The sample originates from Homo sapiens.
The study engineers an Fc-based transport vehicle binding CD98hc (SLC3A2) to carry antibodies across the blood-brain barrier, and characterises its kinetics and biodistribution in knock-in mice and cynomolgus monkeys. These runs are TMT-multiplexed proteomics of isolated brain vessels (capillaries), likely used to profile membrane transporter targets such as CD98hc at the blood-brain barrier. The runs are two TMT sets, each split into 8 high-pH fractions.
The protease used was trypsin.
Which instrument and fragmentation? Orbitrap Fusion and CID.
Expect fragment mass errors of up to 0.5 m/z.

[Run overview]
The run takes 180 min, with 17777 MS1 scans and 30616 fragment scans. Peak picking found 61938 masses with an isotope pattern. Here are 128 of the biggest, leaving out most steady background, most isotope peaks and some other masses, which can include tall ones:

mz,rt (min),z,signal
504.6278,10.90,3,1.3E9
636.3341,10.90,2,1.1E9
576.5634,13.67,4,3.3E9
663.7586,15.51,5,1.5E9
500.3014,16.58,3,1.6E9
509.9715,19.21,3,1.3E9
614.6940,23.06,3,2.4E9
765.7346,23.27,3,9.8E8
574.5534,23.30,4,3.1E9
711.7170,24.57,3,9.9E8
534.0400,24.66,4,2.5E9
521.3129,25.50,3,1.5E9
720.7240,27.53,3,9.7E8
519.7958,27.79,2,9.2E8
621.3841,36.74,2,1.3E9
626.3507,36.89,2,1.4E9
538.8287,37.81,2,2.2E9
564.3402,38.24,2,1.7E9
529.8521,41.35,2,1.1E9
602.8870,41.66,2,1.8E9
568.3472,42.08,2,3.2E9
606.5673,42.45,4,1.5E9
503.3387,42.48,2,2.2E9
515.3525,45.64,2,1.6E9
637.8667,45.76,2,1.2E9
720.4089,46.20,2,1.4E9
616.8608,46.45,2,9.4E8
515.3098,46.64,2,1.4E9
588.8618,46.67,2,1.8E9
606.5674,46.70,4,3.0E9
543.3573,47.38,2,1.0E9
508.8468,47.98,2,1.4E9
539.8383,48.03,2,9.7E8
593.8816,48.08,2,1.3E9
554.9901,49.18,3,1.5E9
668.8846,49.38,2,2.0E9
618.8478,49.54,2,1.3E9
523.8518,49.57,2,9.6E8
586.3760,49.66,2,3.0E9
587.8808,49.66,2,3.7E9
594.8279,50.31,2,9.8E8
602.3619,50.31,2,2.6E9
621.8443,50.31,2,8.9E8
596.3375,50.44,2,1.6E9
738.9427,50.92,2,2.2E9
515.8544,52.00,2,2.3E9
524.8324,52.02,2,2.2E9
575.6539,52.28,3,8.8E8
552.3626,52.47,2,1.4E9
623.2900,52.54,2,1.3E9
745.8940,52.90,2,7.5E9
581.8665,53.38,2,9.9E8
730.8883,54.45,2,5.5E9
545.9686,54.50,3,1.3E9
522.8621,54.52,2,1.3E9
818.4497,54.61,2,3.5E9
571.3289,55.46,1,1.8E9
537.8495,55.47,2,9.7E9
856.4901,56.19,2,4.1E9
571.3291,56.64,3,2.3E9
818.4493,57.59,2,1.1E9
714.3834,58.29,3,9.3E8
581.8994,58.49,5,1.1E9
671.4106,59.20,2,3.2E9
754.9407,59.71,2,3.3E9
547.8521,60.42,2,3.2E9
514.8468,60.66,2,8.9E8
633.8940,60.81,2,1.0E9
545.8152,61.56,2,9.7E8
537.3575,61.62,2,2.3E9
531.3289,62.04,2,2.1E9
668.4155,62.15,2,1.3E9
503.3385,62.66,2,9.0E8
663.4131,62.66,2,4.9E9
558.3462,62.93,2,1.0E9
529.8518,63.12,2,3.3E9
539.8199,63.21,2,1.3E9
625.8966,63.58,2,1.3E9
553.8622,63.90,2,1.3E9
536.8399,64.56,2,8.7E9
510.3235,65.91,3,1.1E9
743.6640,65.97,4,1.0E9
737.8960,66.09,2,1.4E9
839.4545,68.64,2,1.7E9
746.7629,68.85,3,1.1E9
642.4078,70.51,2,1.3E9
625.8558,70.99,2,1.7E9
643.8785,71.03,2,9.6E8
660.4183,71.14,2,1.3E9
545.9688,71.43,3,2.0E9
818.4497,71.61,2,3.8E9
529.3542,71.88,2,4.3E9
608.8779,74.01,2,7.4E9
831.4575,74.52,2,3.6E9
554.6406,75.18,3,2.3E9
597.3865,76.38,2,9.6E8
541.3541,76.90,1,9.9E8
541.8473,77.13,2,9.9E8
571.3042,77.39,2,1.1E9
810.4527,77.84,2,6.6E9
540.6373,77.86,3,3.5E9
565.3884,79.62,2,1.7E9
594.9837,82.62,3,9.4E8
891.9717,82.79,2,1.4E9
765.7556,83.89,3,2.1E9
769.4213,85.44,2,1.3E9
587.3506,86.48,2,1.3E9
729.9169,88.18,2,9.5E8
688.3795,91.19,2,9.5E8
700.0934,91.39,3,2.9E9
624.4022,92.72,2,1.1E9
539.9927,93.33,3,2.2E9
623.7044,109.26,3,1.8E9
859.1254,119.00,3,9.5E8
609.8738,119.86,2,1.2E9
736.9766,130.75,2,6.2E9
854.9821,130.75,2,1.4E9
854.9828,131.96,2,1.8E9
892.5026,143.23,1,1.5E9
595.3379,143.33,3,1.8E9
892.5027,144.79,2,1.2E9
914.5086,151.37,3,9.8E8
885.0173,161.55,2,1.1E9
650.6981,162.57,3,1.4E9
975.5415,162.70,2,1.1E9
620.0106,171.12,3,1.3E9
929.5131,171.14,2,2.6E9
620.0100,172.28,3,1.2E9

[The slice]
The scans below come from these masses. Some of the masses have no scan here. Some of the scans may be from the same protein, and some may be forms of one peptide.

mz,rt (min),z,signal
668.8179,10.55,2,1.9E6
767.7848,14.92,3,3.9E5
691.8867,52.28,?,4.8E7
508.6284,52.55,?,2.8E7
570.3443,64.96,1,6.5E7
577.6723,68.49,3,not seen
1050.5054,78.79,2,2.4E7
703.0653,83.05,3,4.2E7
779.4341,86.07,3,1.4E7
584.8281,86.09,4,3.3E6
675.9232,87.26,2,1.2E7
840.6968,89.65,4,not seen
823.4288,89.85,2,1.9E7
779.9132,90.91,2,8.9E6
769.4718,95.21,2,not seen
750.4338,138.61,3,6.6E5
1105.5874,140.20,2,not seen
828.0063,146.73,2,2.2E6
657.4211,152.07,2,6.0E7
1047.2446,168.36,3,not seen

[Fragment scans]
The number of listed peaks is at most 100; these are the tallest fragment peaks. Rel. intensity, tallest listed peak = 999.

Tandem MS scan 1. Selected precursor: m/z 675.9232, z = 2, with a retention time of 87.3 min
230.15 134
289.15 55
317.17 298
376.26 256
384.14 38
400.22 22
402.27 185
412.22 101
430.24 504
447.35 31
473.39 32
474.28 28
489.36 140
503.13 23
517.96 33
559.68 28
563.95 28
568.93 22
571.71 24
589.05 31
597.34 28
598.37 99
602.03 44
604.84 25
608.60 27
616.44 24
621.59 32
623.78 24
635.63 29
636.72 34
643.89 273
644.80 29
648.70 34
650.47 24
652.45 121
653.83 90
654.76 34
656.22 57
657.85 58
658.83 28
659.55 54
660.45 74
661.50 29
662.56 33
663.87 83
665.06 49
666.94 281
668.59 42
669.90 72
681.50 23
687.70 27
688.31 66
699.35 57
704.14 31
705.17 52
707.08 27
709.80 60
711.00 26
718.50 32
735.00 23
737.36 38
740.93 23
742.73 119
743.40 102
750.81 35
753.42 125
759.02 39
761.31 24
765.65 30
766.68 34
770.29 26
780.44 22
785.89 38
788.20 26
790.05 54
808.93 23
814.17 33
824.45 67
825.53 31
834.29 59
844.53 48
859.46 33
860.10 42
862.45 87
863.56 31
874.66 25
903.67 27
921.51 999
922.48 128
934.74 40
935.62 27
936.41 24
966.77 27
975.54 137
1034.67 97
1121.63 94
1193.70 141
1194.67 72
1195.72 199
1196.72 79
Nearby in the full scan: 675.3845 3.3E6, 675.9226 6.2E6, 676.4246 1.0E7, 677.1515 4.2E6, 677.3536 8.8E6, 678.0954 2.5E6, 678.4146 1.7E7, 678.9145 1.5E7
Peptide call: [TMT6plex]-SLPATYIK[TMT6plex]
Match probability: 99%
Also possible: none
Protein: Regulating synaptic membrane exocytosis protein 3 (RIMS3, Q9UJD0)
Assigned peaks: 376.26: y(1); 489.36: y(2); 652.45: y(3); 753.42: y(4); 824.45: y(5); 921.51: y(6); 1034.67: y(7); 317.17: b(1); 430.24: b(2); 598.37: b(4); 699.35: b(5); 862.45: b(6); 975.54: b(7); 412.22: b(2)-H2O; 844.53: b(6)-H2O; 289.15: a(1); 402.27: a(2); 666.94: p-H2O^2; 825.53: y(5) isotope; 863.56: b(6) isotope; 922.48: y(6) isotope

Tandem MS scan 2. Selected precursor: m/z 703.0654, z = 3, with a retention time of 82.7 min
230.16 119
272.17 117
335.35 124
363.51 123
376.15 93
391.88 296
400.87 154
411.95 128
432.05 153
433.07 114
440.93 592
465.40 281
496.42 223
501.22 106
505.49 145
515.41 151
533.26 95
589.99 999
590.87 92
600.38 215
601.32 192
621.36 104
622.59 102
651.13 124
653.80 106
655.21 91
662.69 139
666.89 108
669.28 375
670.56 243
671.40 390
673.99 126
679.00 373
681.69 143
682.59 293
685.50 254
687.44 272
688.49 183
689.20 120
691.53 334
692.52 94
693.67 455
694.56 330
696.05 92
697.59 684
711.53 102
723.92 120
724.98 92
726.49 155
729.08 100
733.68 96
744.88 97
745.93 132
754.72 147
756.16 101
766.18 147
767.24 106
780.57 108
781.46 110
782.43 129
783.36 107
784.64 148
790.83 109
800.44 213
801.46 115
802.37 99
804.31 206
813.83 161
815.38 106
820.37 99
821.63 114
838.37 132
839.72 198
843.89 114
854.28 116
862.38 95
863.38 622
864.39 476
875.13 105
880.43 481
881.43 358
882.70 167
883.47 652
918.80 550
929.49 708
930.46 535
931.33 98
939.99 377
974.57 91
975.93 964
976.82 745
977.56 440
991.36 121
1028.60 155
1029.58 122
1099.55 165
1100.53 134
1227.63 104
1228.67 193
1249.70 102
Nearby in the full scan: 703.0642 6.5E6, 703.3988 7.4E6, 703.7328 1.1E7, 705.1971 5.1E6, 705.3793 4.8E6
Peptide call: [TMT6plex]-ISAVSLEVAQPGPSNRPR
Match probability: 99%
Also possible: none
Protein: Basement membrane-specific heparan sulfate proteoglycan core protein (HSPG2, P98160)
Assigned peaks: 272.17: y(2); 726.49: y(6); 880.43: y(8); 440.93: y(8)^2; 589.99: y(11)^2; 754.72: y(14)^2; 839.72: y(16)^2; 883.47: y(17)^2; 501.22: b(3); 600.38: b(4); 687.44: b(5); 800.44: b(6); 929.49: b(7); 1028.60: b(8); 1099.55: b(9); 1227.63: b(10); 691.53: b(12)^2; 918.80: b(16)^2; 782.43: b(6)-H2O; 801.46: b(6) isotope; 930.46: b(7) isotope; 1029.58: b(8) isotope; 1100.53: b(9) isotope

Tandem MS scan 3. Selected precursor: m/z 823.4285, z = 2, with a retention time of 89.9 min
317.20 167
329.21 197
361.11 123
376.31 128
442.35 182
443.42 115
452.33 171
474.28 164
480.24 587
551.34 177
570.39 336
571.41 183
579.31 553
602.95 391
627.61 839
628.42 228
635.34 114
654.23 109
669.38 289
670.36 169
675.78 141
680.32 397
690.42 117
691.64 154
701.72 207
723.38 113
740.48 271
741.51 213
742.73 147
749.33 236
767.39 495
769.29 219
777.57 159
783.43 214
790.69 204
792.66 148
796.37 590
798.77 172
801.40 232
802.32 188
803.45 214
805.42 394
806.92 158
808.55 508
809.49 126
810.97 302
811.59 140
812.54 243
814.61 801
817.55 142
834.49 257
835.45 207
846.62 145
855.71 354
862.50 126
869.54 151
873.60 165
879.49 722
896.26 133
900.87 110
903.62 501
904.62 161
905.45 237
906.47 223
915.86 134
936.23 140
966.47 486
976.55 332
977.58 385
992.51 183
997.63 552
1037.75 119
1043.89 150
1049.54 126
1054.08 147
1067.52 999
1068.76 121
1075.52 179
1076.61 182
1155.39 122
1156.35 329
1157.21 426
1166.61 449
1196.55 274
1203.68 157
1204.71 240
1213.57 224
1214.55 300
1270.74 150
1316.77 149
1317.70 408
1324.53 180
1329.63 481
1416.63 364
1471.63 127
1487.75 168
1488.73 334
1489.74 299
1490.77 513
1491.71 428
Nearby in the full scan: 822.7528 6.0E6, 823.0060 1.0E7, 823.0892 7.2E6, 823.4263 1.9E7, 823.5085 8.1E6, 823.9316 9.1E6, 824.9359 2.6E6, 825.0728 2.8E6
Peptide call: [TMT6plex]-SYVTSPQGFQFR
Match probability: 99%
Also possible: none
Protein: Basement membrane-specific heparan sulfate proteoglycan core protein (HSPG2, P98160)
Assigned peaks: 654.23: y(5); 879.49: y(7); 966.47: y(8); 1067.52: y(9); 1166.61: y(10); 1329.63: y(11); 317.20: b(1); 480.24: b(2); 579.31: b(3); 680.32: b(4); 767.39: b(5); 992.51: b(7); 1049.54: b(8); 1196.55: b(9); 1471.63: b(11); 749.33: b(5)-H2O; 452.33: a(2); 551.34: a(3); 814.61: p-H2O^2

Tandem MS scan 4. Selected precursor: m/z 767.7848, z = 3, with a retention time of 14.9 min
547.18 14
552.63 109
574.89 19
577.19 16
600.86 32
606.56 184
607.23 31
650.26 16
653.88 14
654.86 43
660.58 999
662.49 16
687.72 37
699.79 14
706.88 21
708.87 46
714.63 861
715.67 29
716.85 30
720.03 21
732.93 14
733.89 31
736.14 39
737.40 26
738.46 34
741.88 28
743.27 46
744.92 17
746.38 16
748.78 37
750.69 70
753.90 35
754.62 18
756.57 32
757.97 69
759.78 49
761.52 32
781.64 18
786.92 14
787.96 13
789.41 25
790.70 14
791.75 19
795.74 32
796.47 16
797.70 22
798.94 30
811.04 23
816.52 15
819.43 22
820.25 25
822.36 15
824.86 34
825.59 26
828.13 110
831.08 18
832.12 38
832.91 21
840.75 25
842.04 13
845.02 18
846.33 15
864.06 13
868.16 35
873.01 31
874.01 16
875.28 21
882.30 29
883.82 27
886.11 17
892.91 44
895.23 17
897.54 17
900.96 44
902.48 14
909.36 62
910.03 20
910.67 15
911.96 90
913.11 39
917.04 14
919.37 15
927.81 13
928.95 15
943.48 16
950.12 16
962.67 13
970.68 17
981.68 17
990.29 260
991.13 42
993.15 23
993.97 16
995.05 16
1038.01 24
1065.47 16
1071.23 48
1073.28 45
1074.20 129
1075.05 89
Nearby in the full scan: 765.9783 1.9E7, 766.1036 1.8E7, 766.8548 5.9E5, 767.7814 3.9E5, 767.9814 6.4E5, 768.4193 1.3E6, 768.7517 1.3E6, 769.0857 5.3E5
Peptide call: no peptide assigned

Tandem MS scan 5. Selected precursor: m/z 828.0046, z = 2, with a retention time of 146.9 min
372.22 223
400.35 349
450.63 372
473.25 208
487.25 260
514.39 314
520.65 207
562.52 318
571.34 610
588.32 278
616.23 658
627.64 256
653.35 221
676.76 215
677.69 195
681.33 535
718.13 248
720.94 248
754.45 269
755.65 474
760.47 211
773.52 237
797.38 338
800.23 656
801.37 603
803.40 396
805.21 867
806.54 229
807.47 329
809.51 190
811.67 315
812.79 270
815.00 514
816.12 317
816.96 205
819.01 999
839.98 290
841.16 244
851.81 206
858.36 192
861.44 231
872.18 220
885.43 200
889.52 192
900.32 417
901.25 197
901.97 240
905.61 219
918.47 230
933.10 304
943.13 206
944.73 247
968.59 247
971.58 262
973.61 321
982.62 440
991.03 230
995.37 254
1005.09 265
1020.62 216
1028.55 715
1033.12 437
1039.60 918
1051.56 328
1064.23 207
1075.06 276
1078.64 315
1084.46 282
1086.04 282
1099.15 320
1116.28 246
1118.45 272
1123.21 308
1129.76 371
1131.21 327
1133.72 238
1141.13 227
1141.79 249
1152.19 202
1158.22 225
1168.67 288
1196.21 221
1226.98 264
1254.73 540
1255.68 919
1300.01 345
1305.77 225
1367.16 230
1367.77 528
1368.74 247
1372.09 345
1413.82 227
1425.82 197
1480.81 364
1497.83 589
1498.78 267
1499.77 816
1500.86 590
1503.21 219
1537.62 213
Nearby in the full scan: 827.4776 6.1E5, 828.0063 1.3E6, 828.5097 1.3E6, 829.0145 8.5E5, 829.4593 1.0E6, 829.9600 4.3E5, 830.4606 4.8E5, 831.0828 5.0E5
Peptide call: [TMT6plex]-GLSEGQVQLLLLR
Match probability: 99%
Also possible: none
Protein: Brefeldin A-inhibited guanine nucleotide-exchange protein 3 (ARFGEF3, Q5TH69)
Assigned peaks: 514.39: y(4); 755.65: y(6); 982.62: y(8); 1039.60: y(9); 1168.67: y(10); 1255.68: y(11); 1368.74: y(12); 400.35: b(2); 487.25: b(3); 616.23: b(4); 900.32: b(7); 1028.55: b(8); 1254.73: b(10); 1367.77: b(11); 1480.81: b(12); 372.22: a(2); 588.32: a(4); 819.01: p-H2O^2; 901.25: b(7) isotope

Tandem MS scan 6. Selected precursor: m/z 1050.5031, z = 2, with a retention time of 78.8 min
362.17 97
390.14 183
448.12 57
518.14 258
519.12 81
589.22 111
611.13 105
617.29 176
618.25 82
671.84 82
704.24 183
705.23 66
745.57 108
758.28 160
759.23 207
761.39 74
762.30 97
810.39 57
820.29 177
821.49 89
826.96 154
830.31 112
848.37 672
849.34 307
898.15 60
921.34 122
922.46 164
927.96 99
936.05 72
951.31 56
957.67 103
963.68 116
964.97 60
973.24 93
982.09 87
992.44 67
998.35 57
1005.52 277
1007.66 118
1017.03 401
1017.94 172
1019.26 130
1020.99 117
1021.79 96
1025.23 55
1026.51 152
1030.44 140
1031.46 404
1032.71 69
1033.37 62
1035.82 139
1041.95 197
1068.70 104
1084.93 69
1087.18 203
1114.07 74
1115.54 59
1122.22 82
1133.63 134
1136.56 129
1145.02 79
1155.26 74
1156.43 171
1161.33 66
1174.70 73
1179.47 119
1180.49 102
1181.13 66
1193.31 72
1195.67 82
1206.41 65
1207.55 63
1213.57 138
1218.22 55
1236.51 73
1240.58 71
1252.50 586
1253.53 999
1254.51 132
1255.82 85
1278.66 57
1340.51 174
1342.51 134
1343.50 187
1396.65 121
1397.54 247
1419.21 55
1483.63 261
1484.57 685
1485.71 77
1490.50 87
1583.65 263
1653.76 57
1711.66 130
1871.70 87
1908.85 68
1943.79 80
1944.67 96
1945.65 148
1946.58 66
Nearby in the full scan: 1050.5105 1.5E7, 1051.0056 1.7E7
Peptide call: [TMT6plex]-C[Carbamidomethyl]QVSGSPPHYFYWSR
Match probability: 99%
Also possible: none
Protein: Basement membrane-specific heparan sulfate proteoglycan core protein (HSPG2, P98160)
Assigned peaks: 448.12: y(3); 611.13: y(4); 758.28: y(5); 921.34: y(6); 1252.50: y(9); 1396.65: y(11); 1483.63: y(12); 390.14: b(1); 518.14: b(2); 617.29: b(3); 704.24: b(4); 761.39: b(5); 848.37: b(6); 1179.47: b(9); 1342.51: b(10); 671.84: b(10)^2; 826.96: b(12)^2; 830.31: b(6)-H2O; 1908.85: b(14)-NH3; 362.17: a(1); 589.22: a(3); 820.29: a(6); 519.12: b(2) isotope; 618.25: b(3) isotope; 705.23: b(4) isotope; 849.34: b(6) isotope; 1180.49: b(9) isotope

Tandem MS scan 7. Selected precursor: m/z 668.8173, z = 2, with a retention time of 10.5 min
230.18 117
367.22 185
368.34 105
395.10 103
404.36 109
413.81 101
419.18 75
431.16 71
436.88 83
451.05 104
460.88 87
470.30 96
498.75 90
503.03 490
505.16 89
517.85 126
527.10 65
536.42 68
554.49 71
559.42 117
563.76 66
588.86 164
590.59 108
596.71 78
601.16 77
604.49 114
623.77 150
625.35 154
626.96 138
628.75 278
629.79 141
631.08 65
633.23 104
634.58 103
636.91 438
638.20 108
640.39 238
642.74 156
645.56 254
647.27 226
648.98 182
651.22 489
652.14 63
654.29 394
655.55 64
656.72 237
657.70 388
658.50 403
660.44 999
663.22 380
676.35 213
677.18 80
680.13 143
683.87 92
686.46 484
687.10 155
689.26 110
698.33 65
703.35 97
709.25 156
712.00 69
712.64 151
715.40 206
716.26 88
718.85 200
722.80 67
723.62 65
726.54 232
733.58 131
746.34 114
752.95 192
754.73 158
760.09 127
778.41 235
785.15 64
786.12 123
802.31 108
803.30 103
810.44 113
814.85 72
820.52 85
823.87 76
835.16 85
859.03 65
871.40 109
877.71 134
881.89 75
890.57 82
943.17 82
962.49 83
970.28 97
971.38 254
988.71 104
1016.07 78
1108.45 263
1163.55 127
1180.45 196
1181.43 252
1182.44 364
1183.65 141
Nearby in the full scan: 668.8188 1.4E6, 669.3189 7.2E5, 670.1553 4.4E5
Peptide call: [TMT6plex]-HC[Carbamidomethyl]TSSSWSR
Match probability: 90%
Also possible: none
Protein: Basement membrane-specific heparan sulfate proteoglycan core protein (HSPG2, P98160)
Assigned peaks: 709.25: y(6); 810.44: y(7); 970.28: y(8); 367.22: b(1); 527.10: b(2); 715.40: b(4); 802.31: b(5); 431.16: y(3)-NH3; 698.33: b(4)-NH3; 871.40: b(6)-H2O; 716.26: b(4) isotope

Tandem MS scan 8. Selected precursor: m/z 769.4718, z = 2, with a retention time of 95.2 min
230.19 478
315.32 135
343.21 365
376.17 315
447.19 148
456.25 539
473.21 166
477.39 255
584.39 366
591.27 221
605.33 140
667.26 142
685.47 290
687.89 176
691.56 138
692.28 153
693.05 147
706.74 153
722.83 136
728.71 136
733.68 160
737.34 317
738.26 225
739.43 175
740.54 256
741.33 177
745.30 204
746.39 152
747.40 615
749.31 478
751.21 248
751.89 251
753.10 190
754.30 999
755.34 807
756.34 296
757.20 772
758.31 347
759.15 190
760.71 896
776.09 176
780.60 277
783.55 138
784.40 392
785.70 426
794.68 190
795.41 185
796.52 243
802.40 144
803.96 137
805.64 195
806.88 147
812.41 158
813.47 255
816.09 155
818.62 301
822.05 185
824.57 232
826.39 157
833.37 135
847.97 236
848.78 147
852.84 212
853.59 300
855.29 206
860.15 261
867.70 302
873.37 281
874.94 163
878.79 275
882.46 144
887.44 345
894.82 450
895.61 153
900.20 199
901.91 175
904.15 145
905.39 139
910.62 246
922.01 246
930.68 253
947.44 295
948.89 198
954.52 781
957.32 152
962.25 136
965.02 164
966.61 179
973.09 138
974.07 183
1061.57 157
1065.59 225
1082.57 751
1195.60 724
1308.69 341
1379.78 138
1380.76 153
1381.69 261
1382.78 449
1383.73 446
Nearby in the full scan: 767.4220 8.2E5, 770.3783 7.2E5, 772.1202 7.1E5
Peptide call: [TMT6plex]-LIQTVYNTK[TMT6plex]
Match probability: 99%
Also possible: none
Protein: Basement membrane-specific heparan sulfate proteoglycan core protein (HSPG2, P98160)
Assigned peaks: 376.17: y(1); 477.39: y(2); 591.27: y(3); 754.30: y(4); 853.59: y(5); 954.52: y(6); 1082.57: y(7); 1195.60: y(8); 343.21: b(1); 456.25: b(2); 584.39: b(3); 685.47: b(4); 784.40: b(5); 947.44: b(6); 1061.57: b(7); 667.26: b(4)-H2O; 760.71: p-H2O^2

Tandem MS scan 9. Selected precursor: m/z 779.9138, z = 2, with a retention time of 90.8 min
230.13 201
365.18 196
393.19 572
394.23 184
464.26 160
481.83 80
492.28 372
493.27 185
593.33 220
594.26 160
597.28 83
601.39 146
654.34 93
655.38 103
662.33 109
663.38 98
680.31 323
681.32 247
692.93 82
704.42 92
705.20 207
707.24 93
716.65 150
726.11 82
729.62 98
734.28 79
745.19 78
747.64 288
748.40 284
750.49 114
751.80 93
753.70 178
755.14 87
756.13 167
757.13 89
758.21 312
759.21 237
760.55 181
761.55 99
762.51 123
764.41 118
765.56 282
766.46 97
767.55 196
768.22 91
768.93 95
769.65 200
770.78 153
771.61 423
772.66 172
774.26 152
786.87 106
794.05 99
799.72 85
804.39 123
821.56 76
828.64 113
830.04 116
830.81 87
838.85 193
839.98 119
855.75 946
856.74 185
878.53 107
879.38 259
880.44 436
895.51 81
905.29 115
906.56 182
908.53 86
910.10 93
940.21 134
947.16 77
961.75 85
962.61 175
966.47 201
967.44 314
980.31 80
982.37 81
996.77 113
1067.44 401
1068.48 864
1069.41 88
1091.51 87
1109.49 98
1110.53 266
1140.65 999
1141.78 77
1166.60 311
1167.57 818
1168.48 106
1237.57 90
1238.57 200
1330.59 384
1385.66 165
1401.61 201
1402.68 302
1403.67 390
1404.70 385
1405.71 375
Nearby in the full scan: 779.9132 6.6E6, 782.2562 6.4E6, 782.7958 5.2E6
Relative to scan 3, this peptide measures about 87.03 Da lighter. The peaks in common include that scan's y(5), y(7), y(8), y(9) and y(10). Shifted by that mass: scan 3's b(2) to 393.19 (b(1) here), b(3) to 492.28 (b(2) here), b(4) to 593.33 (b(3) here), b(5) to 680.31 (b(4) here), b(8) to 962.61 (b(7) here).
Peptide call: [TMT6plex]-YVTSPQGFQFR
Match probability: 99%
Also possible: none
Protein: Basement membrane-specific heparan sulfate proteoglycan core protein (HSPG2, P98160)
Assigned peaks: 597.28: y(4); 654.34: y(5); 879.38: y(7); 966.47: y(8); 1067.44: y(9); 1166.60: y(10); 393.19: b(1); 492.28: b(2); 593.33: b(3); 680.31: b(4); 962.61: b(7); 1109.49: b(8); 1237.57: b(9); 662.33: b(4)-H2O; 1091.51: b(8)-H2O; 365.18: a(1); 464.26: a(2); 394.23: b(1) isotope

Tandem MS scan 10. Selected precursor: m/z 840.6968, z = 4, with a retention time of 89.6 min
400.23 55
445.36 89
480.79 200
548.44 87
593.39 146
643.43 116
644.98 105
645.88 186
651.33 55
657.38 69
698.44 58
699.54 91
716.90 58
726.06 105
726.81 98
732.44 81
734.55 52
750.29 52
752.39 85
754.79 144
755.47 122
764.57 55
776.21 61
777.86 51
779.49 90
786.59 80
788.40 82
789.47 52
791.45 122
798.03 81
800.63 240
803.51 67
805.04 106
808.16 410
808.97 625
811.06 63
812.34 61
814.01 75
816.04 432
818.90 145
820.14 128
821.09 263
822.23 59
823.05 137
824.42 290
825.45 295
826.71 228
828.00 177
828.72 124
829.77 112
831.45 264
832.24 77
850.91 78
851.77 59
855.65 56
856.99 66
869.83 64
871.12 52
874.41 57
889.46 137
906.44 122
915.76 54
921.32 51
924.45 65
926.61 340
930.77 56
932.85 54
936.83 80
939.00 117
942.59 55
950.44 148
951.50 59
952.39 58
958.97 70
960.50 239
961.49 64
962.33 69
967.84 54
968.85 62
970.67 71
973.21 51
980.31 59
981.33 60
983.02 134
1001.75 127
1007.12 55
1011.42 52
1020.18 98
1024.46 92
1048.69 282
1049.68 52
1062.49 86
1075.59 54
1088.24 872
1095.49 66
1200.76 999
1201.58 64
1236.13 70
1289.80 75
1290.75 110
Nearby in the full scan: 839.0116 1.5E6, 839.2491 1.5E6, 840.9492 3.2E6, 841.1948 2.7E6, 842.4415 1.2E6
Peptide call: [TMT6plex]-QPPVTHAPQPLLPGSVRPLPC[Carbamidomethyl]GPQEAAC[Carbamidomethyl]R
Match probability: 98%
Also possible: none
Protein: Basement membrane-specific heparan sulfate proteoglycan core protein (HSPG2, P98160)
Assigned peaks: 831.45: y(7); 926.61: y(17)^2; 983.02: y(18)^2; 1088.24: y(20)^2; 726.06: y(20)^3; 1200.76: y(22)^2; 1236.13: y(23)^2; 1001.75: y(28)^3; 651.33: b(4); 752.39: b(5); 889.46: b(6); 960.50: b(7); 480.79: b(7)^2; 593.39: b(9)^2; 942.59: b(7)-H2O; 823.05: b(14)-H2O^2; 961.49: b(7) isotope

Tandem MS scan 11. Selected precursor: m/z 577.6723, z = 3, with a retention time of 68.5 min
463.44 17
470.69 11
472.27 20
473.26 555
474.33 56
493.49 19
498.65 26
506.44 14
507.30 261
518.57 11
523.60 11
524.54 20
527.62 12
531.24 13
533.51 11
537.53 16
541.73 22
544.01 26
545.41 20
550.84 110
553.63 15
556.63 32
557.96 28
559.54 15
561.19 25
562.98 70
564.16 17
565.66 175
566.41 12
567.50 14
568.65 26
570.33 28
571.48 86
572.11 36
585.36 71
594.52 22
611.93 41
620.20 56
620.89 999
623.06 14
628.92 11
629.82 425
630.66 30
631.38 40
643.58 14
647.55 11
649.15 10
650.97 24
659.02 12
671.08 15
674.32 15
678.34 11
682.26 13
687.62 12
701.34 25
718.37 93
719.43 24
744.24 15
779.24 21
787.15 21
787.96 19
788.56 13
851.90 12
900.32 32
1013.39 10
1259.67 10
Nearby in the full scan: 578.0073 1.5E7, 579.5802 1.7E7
Peptide call: [TMT6plex]-TLSPTGNISSAPK[TMT6plex]
Match probability: 80%
Also possible: [TMT6plex]-ALSPNSTISSAPK[TMT6plex] (15%)
The fragments do not clearly separate these candidates.
Protein: SUN domain-containing protein 1 (SUN1, O94901), if the peptide is right
Assigned peaks (best match): 473.26: y(2); 631.38: y(4); 718.37: y(5); 900.32: b(7); 507.30: b(8)^2; 550.84: b(9)^2; 594.52: b(10)^2; 629.82: b(11)^2; 541.73: b(9)-H2O^2; 585.36: b(10)-H2O^2; 620.89: b(11)-H2O^2; 571.48: p-H2O^3; 474.33: y(2) isotope; 719.43: y(5) isotope

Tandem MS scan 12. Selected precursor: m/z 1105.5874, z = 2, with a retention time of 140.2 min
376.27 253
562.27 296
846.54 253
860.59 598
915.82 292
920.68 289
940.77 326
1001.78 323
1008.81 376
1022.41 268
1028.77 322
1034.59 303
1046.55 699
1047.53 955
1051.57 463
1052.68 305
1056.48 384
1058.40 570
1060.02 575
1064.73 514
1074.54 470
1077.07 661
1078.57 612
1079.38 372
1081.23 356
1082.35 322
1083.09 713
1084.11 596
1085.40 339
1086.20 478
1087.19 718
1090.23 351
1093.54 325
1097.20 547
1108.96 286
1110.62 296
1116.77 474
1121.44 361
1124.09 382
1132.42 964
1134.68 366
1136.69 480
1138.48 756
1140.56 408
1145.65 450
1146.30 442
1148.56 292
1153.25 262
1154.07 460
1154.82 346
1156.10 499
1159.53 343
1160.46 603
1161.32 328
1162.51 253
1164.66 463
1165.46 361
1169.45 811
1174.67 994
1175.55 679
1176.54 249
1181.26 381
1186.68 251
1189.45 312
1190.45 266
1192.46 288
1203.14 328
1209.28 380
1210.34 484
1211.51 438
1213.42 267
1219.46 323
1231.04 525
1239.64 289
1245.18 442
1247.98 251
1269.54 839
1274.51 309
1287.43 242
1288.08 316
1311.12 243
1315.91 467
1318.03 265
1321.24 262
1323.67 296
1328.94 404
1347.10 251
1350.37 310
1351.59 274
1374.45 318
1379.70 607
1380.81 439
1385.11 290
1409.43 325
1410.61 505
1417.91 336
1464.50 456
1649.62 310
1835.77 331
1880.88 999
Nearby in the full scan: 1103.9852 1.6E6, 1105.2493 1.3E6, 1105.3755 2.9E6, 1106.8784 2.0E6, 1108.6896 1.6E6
Peptide call: [TMT6plex]-TPNC[Carbamidomethyl]VSYLGELGQWK[TMT6plex]
Match probability: 90%
Also possible: none
Protein: Lymphocyte antigen 75 (LY75, O60449)
Assigned peaks: 376.27: y(1); 562.27: y(2); 860.59: y(5); 1046.55: y(7); 1159.53: y(8); 940.77: y(14)^2; 1051.57: b(7); 1164.66: b(8); 1052.68: b(7) isotope

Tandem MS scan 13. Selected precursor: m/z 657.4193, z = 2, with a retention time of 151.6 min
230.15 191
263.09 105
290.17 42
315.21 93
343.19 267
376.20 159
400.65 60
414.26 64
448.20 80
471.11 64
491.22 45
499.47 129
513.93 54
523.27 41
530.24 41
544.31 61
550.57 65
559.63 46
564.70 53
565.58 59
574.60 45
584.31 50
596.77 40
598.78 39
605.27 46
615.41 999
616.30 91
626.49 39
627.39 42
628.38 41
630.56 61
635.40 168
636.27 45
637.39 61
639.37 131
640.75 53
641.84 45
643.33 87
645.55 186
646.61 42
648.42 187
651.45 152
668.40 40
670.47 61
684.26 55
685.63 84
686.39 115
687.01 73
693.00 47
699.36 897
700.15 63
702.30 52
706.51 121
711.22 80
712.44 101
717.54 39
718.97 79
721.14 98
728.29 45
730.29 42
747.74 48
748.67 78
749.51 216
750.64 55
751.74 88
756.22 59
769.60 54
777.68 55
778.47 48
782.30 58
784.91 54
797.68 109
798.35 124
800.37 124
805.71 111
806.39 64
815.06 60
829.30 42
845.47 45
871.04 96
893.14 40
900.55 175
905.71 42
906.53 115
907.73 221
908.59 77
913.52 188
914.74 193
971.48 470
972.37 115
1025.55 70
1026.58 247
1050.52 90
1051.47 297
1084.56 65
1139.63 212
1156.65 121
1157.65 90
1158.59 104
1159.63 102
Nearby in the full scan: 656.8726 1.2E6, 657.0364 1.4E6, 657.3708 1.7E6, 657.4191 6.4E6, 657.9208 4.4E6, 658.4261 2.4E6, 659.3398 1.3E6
Peptide call: [TMT6plex]-LAGIDTLLIR
Match probability: 99%
Also possible: none
Protein: Basement membrane-specific heparan sulfate proteoglycan core protein (HSPG2, P98160)
Assigned peaks: 615.41: y(5); 900.55: y(8); 971.48: y(9); 343.19: b(1); 414.26: b(2); 584.31: b(4); 699.36: b(5); 800.37: b(6); 913.52: b(7); 1026.58: b(8); 1139.63: b(9); 315.21: a(1); 648.42: p-H2O^2; 616.30: y(5) isotope; 972.37: y(9) isotope

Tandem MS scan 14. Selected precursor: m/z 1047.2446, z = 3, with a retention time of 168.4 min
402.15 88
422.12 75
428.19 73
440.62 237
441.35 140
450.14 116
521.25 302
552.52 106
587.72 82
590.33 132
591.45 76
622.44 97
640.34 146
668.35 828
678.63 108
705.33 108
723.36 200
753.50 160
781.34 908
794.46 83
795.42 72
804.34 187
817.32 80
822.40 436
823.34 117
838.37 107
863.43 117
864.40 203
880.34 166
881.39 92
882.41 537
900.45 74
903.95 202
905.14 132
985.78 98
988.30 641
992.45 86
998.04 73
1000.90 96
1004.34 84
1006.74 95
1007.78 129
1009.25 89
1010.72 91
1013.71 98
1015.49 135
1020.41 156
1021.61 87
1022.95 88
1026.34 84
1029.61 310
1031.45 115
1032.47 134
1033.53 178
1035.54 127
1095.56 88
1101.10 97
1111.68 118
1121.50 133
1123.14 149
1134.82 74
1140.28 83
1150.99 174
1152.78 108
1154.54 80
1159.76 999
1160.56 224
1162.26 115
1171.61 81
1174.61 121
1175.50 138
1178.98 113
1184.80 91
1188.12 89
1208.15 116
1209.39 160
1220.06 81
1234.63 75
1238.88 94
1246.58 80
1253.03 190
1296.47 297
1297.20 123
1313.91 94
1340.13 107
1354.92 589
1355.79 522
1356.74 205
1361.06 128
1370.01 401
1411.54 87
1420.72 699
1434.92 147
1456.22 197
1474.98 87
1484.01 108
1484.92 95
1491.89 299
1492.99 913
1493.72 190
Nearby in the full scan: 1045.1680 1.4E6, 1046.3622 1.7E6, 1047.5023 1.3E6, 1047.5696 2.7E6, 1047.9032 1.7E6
Peptide call: [TMT6plex]-ATFSSVPLAASISAVSLEVAQPGPSN[Deamidated]RPR
Match probability: 75%
Also possible: [TMT6plex]-ATFSSVPLAASISAVSLEVAQ[Deamidated]PGPSNRPR (10%)
The doubt is over which residue is modified.
Protein: Basement membrane-specific heparan sulfate proteoglycan core protein (HSPG2, P98160)
Assigned peaks (best match): 428.19: y(3); 1159.76: y(23)^2; 1209.39: y(24)^2; 1296.47: y(26)^2; 1370.01: y(27)^2; 1420.72: y(28)^2; 402.15: b(2); 723.36: b(5); 822.40: b(6); 1032.47: b(8); 1174.61: b(10); 1178.98: b(22)^2; 1434.92: b(27)^2; 863.43: y(8)-H2O; 992.45: y(9)-NH3; 705.33: b(5)-H2O; 521.25: a(3); 804.34: y(15)^2 or b(6)-H2O; 823.34: b(6) isotope

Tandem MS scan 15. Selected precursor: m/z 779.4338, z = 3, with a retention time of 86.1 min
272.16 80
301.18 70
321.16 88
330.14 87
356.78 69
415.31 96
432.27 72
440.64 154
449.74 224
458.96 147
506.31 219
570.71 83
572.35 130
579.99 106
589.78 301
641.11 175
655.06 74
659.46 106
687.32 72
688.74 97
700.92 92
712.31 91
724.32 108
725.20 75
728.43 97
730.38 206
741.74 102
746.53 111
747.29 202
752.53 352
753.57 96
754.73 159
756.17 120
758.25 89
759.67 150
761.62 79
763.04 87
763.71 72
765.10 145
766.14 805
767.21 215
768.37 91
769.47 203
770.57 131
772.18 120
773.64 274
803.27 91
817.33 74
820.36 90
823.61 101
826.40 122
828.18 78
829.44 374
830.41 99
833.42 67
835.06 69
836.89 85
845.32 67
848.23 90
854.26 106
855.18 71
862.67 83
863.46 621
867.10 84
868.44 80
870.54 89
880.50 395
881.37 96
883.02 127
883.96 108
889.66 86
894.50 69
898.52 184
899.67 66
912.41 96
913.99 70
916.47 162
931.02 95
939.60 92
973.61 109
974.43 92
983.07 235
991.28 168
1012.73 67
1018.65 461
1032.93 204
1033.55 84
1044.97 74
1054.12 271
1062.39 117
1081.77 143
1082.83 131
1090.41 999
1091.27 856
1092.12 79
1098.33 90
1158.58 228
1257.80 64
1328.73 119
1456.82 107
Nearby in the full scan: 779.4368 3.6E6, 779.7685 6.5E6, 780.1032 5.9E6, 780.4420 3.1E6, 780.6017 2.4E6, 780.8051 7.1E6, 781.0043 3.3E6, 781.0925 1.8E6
Against scan 2, the neutral mass is about 229.11 Da heavier. Recurring here: scan 2's y(2), y(8), y(11)^2 and y(17)^2. Shifted by that mass: scan 2's b(3) to 730.38 (b(6) here), b(4) to 829.44 (b(7) here), b(5) to 916.47 (b(8) here), b(7) to 1158.58 (b(10) here), b(8) to 1257.80 (b(11) here).
Peptide call: [TMT6plex]-AASISAVSLEVAQPGPSNRPR
Match probability: 99%
Also possible: none
Protein: Basement membrane-specific heparan sulfate proteoglycan core protein (HSPG2, P98160)
Assigned peaks: 272.16: y(2); 880.50: y(8); 589.78: y(11)^2; 883.02: y(17)^2; 939.60: y(18)^2; 983.07: y(19)^2; 1018.65: y(20)^2; 301.18: b(1); 572.35: b(4); 659.46: b(5); 730.38: b(6); 829.44: b(7); 916.47: b(8); 1158.58: b(10); 579.99: b(10)^2; 1257.80: b(11); 1328.73: b(12); 1456.82: b(13); 1032.93: b(19)^2; 1081.77: b(20)^2; 773.64: p-H2O^3; 830.41: b(7) isotope; 881.37: y(8) isotope

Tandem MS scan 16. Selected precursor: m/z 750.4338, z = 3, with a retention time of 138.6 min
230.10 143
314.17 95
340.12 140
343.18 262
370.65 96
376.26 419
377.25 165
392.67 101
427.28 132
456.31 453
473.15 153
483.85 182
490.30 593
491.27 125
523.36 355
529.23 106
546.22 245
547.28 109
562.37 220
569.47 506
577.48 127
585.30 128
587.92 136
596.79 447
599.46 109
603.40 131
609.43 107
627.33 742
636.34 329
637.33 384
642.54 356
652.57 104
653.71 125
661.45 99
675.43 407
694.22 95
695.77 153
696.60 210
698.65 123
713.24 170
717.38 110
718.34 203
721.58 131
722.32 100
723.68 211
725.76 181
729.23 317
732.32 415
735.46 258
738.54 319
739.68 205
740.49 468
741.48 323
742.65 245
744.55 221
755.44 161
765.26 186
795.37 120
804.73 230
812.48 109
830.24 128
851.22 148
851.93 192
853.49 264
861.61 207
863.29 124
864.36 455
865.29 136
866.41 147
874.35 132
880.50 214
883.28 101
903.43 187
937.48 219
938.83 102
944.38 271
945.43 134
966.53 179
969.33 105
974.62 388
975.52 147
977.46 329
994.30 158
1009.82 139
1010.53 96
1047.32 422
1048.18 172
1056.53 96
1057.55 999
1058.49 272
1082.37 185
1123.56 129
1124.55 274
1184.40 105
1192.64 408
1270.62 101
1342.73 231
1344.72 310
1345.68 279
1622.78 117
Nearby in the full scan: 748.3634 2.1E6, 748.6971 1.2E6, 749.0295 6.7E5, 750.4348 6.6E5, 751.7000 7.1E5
Peptide call: [TMT6plex]-GAVANAAC[Carbamidomethyl]LPELILHNK[TMT6plex]
Match probability: 99%
Also possible: none
Protein: Enhancer of filamentation 1 (NEDD9, Q14511)
Assigned peaks: 376.26: y(1); 490.30: y(2); 627.33: y(3); 314.17: y(3)^2; 740.49: y(4); 853.49: y(5); 427.28: y(5)^2; 966.53: y(6); 1192.64: y(8); 596.79: y(8)^2; 653.71: y(9)^2; 804.73: y(12)^2; 861.61: y(13)^2; 944.38: b(8); 1057.55: b(9); 529.23: b(9)^2; 642.54: b(11)^2; 755.44: b(13)^2; 880.50: b(15)^2; 937.48: b(16)^2 or y(15)-H2O^2; 744.55: p-H2O^3; 491.27: y(2) isotope; 945.43: b(8) isotope; 1058.49: b(9) isotope

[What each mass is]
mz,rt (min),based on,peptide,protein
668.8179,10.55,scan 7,[TMT6plex]-HC[Carbamidomethyl]TSSSWSR,HSPG2
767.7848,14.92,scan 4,unknown,-
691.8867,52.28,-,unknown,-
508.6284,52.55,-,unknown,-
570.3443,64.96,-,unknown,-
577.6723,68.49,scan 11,[TMT6plex]-TLSPTGNISSAPK[TMT6plex] (uncertain),"SUN1, if the peptide is right"
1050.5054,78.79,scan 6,[TMT6plex]-C[Carbamidomethyl]QVSGSPPHYFYWSR,HSPG2
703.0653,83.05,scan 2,[TMT6plex]-ISAVSLEVAQPGPSNRPR,HSPG2
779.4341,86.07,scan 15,[TMT6plex]-AASISAVSLEVAQPGPSNRPR,HSPG2
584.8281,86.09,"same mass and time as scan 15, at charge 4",[TMT6plex]-AASISAVSLEVAQPGPSNRPR,HSPG2
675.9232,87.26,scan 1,[TMT6plex]-SLPATYIK[TMT6plex],RIMS3
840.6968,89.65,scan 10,[TMT6plex]-QPPVTHAPQPLLPGSVRPLPC[Carbamidomethyl]GPQEAAC[Carbamidomethyl]R,HSPG2
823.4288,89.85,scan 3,[TMT6plex]-SYVTSPQGFQFR,HSPG2
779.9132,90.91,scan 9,[TMT6plex]-YVTSPQGFQFR,HSPG2
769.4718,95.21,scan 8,[TMT6plex]-LIQTVYNTK[TMT6plex],HSPG2
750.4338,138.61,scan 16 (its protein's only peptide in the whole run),[TMT6plex]-GAVANAAC[Carbamidomethyl]LPELILHNK[TMT6plex],NEDD9 (rests on one peptide)
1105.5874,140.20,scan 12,[TMT6plex]-TPNC[Carbamidomethyl]VSYLGELGQWK[TMT6plex],LY75
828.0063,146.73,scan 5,[TMT6plex]-GLSEGQVQLLLLR,ARFGEF3
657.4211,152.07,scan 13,[TMT6plex]-LAGIDTLLIR,HSPG2
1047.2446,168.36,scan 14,[TMT6plex]-ATFSSVPLAASISAVSLEVAQPGPSN[Deamidated]RPR (site uncertain),HSPG2

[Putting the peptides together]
- Scans 2, 3, 6, 7, 8, 9, 10, 13, 14 and 15: 10 peptides of Basement membrane-specific heparan sulfate proteoglycan core protein (HSPG2, P98160). These scans cover residues 176-187, 265-293, 693-701, 932-940, 1081-1090, 1495-1523 and 1698-1712 of its 4391 residues.